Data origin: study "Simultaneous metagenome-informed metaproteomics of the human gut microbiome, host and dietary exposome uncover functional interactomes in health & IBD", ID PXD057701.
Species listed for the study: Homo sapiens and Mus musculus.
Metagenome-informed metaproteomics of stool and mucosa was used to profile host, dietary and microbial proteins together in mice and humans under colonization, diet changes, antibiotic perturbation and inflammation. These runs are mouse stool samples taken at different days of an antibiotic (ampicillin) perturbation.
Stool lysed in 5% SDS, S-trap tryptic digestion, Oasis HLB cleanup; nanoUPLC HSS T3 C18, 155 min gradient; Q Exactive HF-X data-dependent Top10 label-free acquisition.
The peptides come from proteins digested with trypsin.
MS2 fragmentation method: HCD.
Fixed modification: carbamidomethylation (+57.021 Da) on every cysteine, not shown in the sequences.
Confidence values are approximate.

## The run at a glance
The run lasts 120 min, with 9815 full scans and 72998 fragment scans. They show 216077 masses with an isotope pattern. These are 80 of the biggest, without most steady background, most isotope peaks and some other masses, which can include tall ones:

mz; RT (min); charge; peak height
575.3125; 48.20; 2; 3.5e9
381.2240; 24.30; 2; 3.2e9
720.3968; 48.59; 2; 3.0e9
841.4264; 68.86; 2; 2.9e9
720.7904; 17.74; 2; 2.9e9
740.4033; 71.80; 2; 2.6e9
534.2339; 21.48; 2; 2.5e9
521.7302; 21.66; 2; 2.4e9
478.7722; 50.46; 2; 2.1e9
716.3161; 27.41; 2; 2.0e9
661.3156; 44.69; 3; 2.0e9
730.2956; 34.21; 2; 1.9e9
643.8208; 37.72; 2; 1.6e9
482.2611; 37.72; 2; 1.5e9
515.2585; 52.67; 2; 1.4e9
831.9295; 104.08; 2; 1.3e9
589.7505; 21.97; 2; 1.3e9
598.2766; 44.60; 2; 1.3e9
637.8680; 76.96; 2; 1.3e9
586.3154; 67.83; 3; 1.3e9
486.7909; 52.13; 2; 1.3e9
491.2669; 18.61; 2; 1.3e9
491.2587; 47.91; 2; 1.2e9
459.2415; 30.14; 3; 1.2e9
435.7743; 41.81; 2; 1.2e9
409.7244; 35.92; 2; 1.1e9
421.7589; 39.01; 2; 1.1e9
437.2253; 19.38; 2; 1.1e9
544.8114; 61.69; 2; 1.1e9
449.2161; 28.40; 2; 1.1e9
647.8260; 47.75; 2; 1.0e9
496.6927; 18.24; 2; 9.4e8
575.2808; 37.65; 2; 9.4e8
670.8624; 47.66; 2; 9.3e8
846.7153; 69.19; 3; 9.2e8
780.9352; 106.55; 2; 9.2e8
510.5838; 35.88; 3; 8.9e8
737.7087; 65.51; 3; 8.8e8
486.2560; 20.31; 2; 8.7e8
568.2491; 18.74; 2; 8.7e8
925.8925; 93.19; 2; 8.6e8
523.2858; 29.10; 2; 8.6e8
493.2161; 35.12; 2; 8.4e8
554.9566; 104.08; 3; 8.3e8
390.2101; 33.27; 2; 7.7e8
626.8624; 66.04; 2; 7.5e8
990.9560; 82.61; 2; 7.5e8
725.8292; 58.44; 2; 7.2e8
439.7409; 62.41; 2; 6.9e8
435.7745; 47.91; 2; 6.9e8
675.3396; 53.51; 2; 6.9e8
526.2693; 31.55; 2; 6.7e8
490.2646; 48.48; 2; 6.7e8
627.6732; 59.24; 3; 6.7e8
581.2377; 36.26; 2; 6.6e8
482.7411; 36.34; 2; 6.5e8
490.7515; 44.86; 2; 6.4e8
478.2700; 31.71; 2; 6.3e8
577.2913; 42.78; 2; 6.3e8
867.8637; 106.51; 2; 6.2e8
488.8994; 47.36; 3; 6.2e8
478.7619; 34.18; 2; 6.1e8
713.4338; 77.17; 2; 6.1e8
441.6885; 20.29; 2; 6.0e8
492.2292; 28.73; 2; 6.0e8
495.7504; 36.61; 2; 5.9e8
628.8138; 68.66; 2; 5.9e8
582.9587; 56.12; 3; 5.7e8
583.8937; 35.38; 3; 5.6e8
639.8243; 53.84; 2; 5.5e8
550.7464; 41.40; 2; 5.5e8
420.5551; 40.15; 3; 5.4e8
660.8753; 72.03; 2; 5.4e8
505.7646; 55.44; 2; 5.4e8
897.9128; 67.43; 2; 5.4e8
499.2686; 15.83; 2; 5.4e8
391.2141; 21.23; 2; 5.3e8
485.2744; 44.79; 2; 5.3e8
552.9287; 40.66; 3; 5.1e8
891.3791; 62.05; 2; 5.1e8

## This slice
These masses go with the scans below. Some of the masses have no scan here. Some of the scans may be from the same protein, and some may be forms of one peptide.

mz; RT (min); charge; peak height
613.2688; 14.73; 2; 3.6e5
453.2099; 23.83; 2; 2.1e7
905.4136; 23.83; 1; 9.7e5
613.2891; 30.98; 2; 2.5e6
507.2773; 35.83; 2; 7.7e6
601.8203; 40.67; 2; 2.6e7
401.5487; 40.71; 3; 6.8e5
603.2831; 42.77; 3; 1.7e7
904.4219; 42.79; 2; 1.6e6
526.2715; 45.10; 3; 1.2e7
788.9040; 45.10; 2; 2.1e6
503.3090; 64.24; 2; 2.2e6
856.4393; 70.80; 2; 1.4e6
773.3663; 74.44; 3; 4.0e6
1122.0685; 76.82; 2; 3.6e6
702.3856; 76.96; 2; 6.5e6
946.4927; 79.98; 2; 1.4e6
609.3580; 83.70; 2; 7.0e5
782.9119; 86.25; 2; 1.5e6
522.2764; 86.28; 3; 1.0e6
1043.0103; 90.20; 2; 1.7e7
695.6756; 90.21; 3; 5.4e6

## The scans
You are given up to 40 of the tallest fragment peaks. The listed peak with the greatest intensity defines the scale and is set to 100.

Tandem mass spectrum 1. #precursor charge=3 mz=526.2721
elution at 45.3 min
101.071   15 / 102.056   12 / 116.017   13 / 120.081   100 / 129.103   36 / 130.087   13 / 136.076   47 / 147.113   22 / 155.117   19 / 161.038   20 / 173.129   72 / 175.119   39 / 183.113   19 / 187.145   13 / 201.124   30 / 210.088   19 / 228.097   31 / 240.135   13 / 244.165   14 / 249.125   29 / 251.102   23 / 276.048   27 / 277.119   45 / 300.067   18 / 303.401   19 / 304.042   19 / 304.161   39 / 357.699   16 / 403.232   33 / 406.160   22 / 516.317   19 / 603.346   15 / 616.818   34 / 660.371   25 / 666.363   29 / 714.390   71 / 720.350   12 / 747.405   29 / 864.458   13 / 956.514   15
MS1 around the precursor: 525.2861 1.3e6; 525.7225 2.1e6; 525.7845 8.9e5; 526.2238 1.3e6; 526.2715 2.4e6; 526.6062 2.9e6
Best candidate: GSTVFEELPNKAER 90%
Matched peaks: y1 +R (175.12) | y2 +E (304.16) | y6 (714.39) | y6²⁺ (357.70) | y8 +EL (956.51) | y10²⁺ +FE (616.82) | b3-H2O (228.10) | internal FEE (406.16) | immonium E (102.06) | immonium F (120.08)

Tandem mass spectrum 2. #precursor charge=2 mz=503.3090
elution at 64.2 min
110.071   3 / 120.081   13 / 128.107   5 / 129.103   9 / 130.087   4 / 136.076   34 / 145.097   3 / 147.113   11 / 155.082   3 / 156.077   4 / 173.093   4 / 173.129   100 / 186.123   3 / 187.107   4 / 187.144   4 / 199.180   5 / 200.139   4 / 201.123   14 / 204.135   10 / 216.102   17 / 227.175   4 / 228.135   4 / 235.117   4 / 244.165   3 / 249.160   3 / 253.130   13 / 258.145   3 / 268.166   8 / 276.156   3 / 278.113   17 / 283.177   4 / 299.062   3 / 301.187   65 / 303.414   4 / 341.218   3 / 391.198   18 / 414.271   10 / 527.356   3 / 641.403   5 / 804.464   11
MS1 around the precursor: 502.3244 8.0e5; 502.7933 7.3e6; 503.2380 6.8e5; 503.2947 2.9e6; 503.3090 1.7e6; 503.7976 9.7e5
Best candidate: ATLLLIQPH 45%
Matched peaks: y1 +H (156.08) | y2 +P (253.13) | b2 +AT (173.09) | y2-H2O (235.12) | b2-H2O (155.08) | b3-H2O (268.17) | a2 (145.10) | immonium H (110.07)

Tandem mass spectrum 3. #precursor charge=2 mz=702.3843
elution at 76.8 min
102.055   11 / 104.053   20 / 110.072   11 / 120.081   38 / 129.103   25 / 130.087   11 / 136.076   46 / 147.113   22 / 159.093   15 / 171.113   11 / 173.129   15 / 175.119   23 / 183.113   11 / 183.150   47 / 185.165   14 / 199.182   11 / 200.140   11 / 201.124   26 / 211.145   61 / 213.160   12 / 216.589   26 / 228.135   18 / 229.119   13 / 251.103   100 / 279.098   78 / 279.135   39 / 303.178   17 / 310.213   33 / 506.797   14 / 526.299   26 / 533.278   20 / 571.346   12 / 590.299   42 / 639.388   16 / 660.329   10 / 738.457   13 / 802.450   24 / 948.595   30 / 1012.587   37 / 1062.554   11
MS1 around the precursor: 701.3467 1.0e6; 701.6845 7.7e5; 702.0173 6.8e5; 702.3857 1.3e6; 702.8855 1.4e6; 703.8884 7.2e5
Best candidate: DYLPLVLGPAAM(ox)K 99%
Matched peaks: y1 +K (147.11) | y5 (533.28) | y6 +G (590.30) | y8 +VL (802.45) | y10 +PL (1012.59) | y10²⁺ (506.80) | b2 +DY (279.10) | y1-H2O (129.10) | y1-NH3 (130.09) | y6-CH4SO (526.30) | y7-CH4SO (639.39) | y8-CH4SO (738.46) | y10-CH4SO (948.60) | a2 (251.10) | internal LG (171.11) | internal LP-CO (183.15) | internal LV-CO (185.17) | internal LP (211.15) | internal LV (213.16) | internal PLV (310.21) | immonium M (104.05) | immonium Y (136.08)

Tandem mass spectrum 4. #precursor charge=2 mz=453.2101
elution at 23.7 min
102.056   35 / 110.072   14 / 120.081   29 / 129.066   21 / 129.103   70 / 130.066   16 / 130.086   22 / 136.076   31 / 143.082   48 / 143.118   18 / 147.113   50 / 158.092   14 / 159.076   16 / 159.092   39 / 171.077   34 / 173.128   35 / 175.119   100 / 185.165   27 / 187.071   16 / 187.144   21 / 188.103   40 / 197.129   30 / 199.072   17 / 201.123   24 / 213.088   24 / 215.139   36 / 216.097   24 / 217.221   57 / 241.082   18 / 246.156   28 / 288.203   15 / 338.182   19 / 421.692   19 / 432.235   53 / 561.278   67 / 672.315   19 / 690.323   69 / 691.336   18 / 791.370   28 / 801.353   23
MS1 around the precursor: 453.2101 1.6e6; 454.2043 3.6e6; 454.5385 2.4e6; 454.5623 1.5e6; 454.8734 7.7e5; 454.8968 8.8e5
Best candidate: NTEEWAR 98%
Matched peaks: y1 +R (175.12) | y2 +A (246.16) | y3 +W (432.24) | y4 +E (561.28) | y5 +E (690.32) | y6 +T (791.37) | b2 +NT (216.10) | y1-NH3 (158.09) | y5-H2O (672.32) | b2-NH3 (199.07) | a2 (188.10) | immonium E (102.06) | immonium W (159.09)

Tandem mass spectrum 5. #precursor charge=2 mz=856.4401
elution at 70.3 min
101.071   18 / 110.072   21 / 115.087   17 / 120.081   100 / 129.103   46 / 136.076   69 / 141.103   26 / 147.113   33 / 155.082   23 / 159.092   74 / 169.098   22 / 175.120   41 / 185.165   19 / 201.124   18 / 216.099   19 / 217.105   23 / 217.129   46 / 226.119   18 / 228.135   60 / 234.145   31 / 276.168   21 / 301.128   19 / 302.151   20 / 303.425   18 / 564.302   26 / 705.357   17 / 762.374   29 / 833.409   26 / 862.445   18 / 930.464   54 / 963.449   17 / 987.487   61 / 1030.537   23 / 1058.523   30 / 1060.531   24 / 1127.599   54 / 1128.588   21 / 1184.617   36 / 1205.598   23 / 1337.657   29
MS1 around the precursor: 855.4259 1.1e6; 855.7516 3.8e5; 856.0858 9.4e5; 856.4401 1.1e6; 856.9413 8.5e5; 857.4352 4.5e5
Best candidate: LNWNGPPASLEEAVSK 90%
Matched peaks: y1 +K (147.11) | y2 +S (234.15) | y8 (862.45) | y10 +PA (1030.54) | y11 +P (1127.60) | y11²⁺ (564.30) | y12 +G (1184.62) | b2 +LN (228.14) | y1-H2O (129.10) | immonium W (159.09)

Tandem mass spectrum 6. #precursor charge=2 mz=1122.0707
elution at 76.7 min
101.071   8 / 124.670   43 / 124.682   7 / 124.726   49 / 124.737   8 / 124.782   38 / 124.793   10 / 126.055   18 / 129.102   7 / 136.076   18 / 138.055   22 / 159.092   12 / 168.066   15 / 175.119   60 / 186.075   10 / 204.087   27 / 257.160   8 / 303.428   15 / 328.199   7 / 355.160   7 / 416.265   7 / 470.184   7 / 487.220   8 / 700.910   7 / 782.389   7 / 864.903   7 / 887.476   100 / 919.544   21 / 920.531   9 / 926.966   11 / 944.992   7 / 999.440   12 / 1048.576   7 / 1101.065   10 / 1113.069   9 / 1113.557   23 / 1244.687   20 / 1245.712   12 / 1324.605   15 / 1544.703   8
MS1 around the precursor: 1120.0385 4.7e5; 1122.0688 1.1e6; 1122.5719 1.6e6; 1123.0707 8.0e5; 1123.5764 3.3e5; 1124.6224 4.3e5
Best candidate: SN(-nh3)GLDCVNRPVEGYLAVAAVR 70%
Matched peaks: y1 +R (175.12) | y4 +AAV (416.27) | y9 (919.54) | y10 +E (1048.58) | y12 +PV (1244.69) | y13²⁺ +R (700.91) | y16²⁺ +CVN (887.48) | y17²⁺ +D (944.99) | b4 (355.16) | b5 +D (470.18) | b9 (999.44) | b12 +PVE (1324.61) | b14 +GY (1544.70) | b16²⁺ +LA (864.90) | y2-NH3 (257.16) | y3-NH3 (328.20) | precursor-H2O²⁺ (1113.07) | precursor-NH3²⁺ (1113.56) | immonium Y (136.08)

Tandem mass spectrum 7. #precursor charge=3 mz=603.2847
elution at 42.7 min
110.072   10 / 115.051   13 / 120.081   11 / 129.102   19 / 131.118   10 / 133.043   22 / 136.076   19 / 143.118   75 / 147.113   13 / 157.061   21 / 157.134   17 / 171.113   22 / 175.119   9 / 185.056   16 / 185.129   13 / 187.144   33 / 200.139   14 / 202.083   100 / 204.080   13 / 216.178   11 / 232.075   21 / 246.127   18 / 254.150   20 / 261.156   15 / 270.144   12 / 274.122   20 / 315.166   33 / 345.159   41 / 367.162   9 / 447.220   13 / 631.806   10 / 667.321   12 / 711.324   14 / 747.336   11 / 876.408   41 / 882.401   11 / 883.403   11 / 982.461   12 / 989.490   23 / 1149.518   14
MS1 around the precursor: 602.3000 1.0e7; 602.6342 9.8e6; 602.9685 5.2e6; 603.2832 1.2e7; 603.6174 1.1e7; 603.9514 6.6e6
Best candidate: SNLCALCIGDEKGENK 99%
Matched peaks: y1 +K (147.11) | y2 +N (261.16) | y4 +GE (447.22) | y8 (876.41) | y9 +I (989.49) | y10 +C (1149.52) | y11²⁺ +L (631.81) | y12²⁺ +A (667.32) | y13²⁺ +C (747.34) | b2 +SN (202.08) | b3 +L (315.17) | y1-H2O (129.10) | b2-NH3 (185.06) | internal LCA (345.16) | immonium C(cam) (133.04)

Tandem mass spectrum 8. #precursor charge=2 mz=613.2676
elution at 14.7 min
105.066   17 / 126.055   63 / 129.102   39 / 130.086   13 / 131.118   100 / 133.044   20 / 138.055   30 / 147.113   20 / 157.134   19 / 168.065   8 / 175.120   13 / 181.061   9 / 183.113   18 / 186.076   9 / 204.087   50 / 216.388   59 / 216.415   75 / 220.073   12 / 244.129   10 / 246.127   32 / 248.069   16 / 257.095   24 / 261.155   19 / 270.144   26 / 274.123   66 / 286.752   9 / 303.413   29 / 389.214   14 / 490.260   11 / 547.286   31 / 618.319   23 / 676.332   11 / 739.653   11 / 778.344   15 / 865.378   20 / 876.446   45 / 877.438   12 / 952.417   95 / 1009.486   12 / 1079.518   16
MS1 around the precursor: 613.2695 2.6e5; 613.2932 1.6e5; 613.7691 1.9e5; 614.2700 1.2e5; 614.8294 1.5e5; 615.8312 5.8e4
Best candidate: LCSSCAGTGANK 99%
Matched peaks: y1 +K (147.11) | y2 +N (261.16) | y4 +GA (389.21) | y5 +T (490.26) | y6 +G (547.29) | y7 +A (618.32) | y8 +C (778.34) | y9 +S (865.38) | y10 +S (952.42) | b2 +LC (274.12) | y1-H2O (129.10) | y1-NH3 (130.09) | y2-NH3 (244.13) | a2 (246.13) | immonium C(cam) (133.04)

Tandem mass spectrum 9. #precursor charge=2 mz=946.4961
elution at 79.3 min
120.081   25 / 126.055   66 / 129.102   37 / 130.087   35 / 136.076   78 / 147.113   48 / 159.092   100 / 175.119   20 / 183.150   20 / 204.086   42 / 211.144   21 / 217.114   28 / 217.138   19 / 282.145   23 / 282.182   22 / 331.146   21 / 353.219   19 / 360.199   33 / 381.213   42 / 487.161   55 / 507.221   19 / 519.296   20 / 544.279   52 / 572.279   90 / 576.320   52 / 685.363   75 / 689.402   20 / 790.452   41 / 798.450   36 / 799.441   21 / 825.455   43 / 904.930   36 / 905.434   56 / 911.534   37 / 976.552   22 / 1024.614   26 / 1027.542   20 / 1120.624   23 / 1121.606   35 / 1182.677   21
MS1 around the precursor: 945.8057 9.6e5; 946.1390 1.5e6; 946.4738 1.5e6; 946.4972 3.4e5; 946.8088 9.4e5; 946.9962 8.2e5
Best candidate: VPVCGGTTGSSVTLGCLVK 90%
Matched peaks: y1 +K (147.11) | y4 +CLV (519.30) | y5 +G (576.32) | y6 +L (689.40) | y7 +T (790.45) | y9 +SV (976.55) | y1-H2O (129.10) | y1-NH3 (130.09)

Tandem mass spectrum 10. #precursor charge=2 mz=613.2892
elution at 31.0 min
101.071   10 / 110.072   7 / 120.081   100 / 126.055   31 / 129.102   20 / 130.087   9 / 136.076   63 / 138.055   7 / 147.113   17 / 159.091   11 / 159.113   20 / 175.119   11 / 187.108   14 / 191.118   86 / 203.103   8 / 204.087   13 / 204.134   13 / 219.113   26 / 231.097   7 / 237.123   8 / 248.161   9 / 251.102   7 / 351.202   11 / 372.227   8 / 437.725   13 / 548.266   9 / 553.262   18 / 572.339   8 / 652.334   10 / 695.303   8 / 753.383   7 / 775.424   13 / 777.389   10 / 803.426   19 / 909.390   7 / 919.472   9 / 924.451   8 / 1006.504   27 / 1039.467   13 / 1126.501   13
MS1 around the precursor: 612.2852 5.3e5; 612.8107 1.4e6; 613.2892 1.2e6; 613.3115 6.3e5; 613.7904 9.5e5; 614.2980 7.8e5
Best candidate: VSDGNTTFQEK 99%
Matched peaks: y1 +K (147.11) | y5 (652.33) | y6 +T (753.38) | y8 +GN (924.45) | y9 +D (1039.47) | y10 +S (1126.50) | b2 +VS (187.11) | y1-H2O (129.10) | y1-NH3 (130.09) | a2 (159.11) | immonium Q (101.07) | immonium F (120.08)

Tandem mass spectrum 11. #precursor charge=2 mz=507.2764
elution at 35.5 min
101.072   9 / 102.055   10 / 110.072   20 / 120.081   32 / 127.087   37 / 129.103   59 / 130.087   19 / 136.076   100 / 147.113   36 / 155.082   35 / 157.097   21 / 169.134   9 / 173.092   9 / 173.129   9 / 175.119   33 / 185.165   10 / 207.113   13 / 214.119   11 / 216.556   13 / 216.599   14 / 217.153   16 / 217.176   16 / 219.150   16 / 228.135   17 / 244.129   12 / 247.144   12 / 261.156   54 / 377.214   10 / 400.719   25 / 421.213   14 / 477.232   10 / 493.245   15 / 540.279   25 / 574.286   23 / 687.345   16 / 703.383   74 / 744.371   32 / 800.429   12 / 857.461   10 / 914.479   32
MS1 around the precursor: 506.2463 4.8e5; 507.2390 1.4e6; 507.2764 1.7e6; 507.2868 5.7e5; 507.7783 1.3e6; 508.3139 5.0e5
Best candidate: VGGPPLSCVK 99%
Matched peaks: y1 +K (147.11) | y4 +SCV (493.25) | y6 +PL (703.38) | y7 +P (800.43) | y7²⁺ (400.72) | y8 +G (857.46) | y9 +G (914.48) | b2 +VG (157.10) | b3 +G (214.12) | y1-NH3 (130.09) | a2 (129.10)

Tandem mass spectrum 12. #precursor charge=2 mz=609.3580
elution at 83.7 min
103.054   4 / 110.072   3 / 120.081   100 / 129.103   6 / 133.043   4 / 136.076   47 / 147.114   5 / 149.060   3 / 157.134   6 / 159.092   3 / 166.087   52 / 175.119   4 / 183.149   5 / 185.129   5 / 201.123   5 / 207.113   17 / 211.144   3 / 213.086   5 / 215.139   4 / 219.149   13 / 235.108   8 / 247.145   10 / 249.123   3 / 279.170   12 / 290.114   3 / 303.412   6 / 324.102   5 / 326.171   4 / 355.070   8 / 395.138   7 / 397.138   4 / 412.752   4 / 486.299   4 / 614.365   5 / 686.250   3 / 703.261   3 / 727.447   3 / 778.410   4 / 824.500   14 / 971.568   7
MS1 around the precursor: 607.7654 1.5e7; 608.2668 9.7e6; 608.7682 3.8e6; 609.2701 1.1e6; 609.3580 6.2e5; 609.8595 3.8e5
Best candidate: FVFPLQTIPR 99%
Matched peaks: y1 +R (175.12) | y4 +TIP (486.30) | y5 +Q (614.37) | y6 +L (727.45) | y7 +P (824.50) | y7²⁺ (412.75) | y8 +F (971.57) | b2 +FV (247.15) | a2 (219.15) | internal PL-CO (183.15) | internal PL (211.14) | internal TI (215.14) | immonium F (120.08)

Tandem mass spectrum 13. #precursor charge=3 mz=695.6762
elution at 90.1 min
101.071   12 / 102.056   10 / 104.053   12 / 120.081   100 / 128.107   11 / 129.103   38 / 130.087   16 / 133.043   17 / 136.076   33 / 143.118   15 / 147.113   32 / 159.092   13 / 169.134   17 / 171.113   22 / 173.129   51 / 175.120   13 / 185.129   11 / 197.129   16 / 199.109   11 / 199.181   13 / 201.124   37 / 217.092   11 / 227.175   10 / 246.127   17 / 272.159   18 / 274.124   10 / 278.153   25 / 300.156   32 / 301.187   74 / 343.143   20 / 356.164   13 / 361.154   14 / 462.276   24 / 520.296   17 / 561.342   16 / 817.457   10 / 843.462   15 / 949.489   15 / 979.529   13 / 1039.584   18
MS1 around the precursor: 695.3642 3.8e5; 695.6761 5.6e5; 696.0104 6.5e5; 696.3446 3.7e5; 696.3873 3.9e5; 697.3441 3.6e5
Best candidate: VTCISFPTTEDCIVAIMK 90%
Matched peaks: y1 +K (147.11) | y2 +M (278.15) | y4 +AI (462.28) | y5 +V (561.34) | y8 +DCI (949.49) | b2 +VT (201.12) | b3 +C (361.15) | y1-H2O (129.10) | y1-NH3 (130.09) | b3-H2O (343.14) | a2 (173.13) | internal VA-CO (143.12) | internal VA (171.11) | internal AI (185.13) | internal PT (199.11) | internal CI-CO (246.13) | internal CI (274.12) | internal PTT (300.16) | immonium E (102.06) | immonium M (104.05) | immonium F (120.08) | immonium C(cam) (133.04)

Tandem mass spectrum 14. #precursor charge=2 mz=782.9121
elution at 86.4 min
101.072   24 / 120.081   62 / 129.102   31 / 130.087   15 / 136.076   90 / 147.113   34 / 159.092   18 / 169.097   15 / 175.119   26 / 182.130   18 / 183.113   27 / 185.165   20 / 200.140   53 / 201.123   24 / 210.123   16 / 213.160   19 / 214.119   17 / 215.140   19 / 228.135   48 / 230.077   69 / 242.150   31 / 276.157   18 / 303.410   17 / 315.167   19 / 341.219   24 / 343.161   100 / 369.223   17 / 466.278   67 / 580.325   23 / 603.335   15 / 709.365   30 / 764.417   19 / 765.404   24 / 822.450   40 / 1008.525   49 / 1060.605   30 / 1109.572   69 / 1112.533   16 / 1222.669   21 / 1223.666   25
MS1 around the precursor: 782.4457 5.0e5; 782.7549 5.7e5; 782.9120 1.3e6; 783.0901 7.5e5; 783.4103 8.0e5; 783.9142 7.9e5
Best candidate: NDLLTWIENPPPR 99%
Matched peaks: y1 +R (175.12) | y3 +PP (369.22) | y4 +P (466.28) | y5 +N (580.33) | y6 +E (709.37) | y7 +I (822.45) | y8 +W (1008.53) | y9 +T (1109.57) | y10 +L (1222.67) | b2 +ND (230.08) | b3 +L (343.16) | a3 (315.17) | internal LT (215.14) | immonium W (159.09) | y10 isotope (1223.67)

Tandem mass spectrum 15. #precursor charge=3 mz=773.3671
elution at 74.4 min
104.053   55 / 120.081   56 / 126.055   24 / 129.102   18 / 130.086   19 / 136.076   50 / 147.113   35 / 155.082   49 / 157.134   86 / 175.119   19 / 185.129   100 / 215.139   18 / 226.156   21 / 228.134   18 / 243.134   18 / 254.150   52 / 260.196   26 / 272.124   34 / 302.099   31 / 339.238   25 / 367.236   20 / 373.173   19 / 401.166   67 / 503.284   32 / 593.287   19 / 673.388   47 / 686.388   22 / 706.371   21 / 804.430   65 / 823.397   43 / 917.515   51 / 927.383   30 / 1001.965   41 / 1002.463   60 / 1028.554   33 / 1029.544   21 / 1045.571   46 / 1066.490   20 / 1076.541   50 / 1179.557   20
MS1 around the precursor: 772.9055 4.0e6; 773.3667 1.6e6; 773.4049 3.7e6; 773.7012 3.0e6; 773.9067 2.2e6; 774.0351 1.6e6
Best candidate: ALMPFDSLHDDPCLLTN(hexnac)R 35%
Matched peaks: y1 +R (175.12) | y3 +TN(hexnac) (593.29) | y4 +L (706.37) | y7 +PCL (1076.54) | y15²⁺ (1001.97) | b2 +AL (185.13) | a2 (157.13) | immonium M (104.05) | immonium F (120.08) | y15²⁺ isotope (1002.46)

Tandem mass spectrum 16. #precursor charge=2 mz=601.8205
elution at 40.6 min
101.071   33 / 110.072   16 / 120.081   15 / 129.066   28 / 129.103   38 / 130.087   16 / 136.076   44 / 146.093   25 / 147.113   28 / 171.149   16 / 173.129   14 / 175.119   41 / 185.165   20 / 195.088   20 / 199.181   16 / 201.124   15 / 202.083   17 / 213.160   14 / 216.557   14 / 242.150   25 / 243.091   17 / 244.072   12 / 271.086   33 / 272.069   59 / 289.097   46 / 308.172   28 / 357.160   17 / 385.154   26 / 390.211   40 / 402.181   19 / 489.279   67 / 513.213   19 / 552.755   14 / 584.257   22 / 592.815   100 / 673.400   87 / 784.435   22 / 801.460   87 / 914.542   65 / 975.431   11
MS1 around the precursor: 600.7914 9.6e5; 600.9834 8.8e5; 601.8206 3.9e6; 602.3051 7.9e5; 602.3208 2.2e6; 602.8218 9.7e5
Best candidate: QCIQAIVTNR 99%
Matched peaks: y1 +R (175.12) | y3 +TN (390.21) | y4 +V (489.28) | y6 +AI (673.40) | y7 +Q (801.46) | y8 +I (914.54) | b2 +QC (289.10) | b3 +I (402.18) | y7-NH3 (784.44) | b2-H2O (271.09) | b2-NH3 (272.07) | b3-NH3 (385.15) | b4-NH3 (513.21) | a1 (101.07) | precursor-H2O²⁺ (592.82) | internal VT-CO (173.13) | internal IV-CO (185.17) | internal VT (201.12) | internal IV (213.16) | internal IQ (242.15)

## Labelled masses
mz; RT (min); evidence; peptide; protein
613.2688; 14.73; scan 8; LCSSCAGTGANK; Ltf
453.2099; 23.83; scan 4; NTEEWAR; Ltf
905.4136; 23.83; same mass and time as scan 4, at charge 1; NTEEWAR; Ltf
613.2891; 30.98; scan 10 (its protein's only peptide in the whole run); VSDGNTTFQEK; SLC5A1 (rests on one peptide)
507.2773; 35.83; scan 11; VGGPPLSCVK; Ltf
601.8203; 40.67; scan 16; QCIQAIVTNR; Ltf
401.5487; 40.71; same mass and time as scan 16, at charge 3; QCIQAIVTNR; Ltf
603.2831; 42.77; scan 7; SNLCALCIGDEKGENK; Ltf
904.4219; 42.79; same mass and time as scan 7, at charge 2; SNLCALCIGDEKGENK; Ltf
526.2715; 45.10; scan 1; GSTVFEELPNKAER; Ltf
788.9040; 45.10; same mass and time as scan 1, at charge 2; GSTVFEELPNKAER; Ltf
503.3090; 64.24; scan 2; ATLLLIQPH (only a guess); Agt, if the peptide is right
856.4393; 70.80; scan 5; LNWNGPPASLEEAVSK; Ltf
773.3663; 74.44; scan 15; ALMPFDSLHDDPCLLTN(hexnac)R (only a guess); Mpo, if the peptide is right
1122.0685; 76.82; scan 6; SN(-nh3)GLDCVNRPVEGYLAVAAVR (uncertain); Ltf, if the peptide is right
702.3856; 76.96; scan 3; DYLPLVLGPAAM(ox)K; Mpo
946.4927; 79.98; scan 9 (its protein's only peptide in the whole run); VPVCGGTTGSSVTLGCLVK; Ig gamma-2A chain C region secreted form (P01864) (rests on one peptide)
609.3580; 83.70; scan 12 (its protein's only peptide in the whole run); FVFPLQTIPR; Slco2a1 (rests on one peptide)
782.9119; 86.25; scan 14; NDLLTWIENPPPR; Agt
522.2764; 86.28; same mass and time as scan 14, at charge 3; NDLLTWIENPPPR; Agt
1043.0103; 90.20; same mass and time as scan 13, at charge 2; VTCISFPTTEDCIVAIMK; Ltf
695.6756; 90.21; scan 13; VTCISFPTTEDCIVAIMK; Ltf

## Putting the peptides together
- Scans 1, 4, 5, 7, 8, 11, 13 and 16: 8 peptides of Lactotransferrin (Ltf, P08071, Mus musculus). These scans cover residues 47-56, 62-71, 154-169, 187-198, 229-242, 387-404, 517-532 and 574-580 of its 707 residues. Scan 6 may belong here too.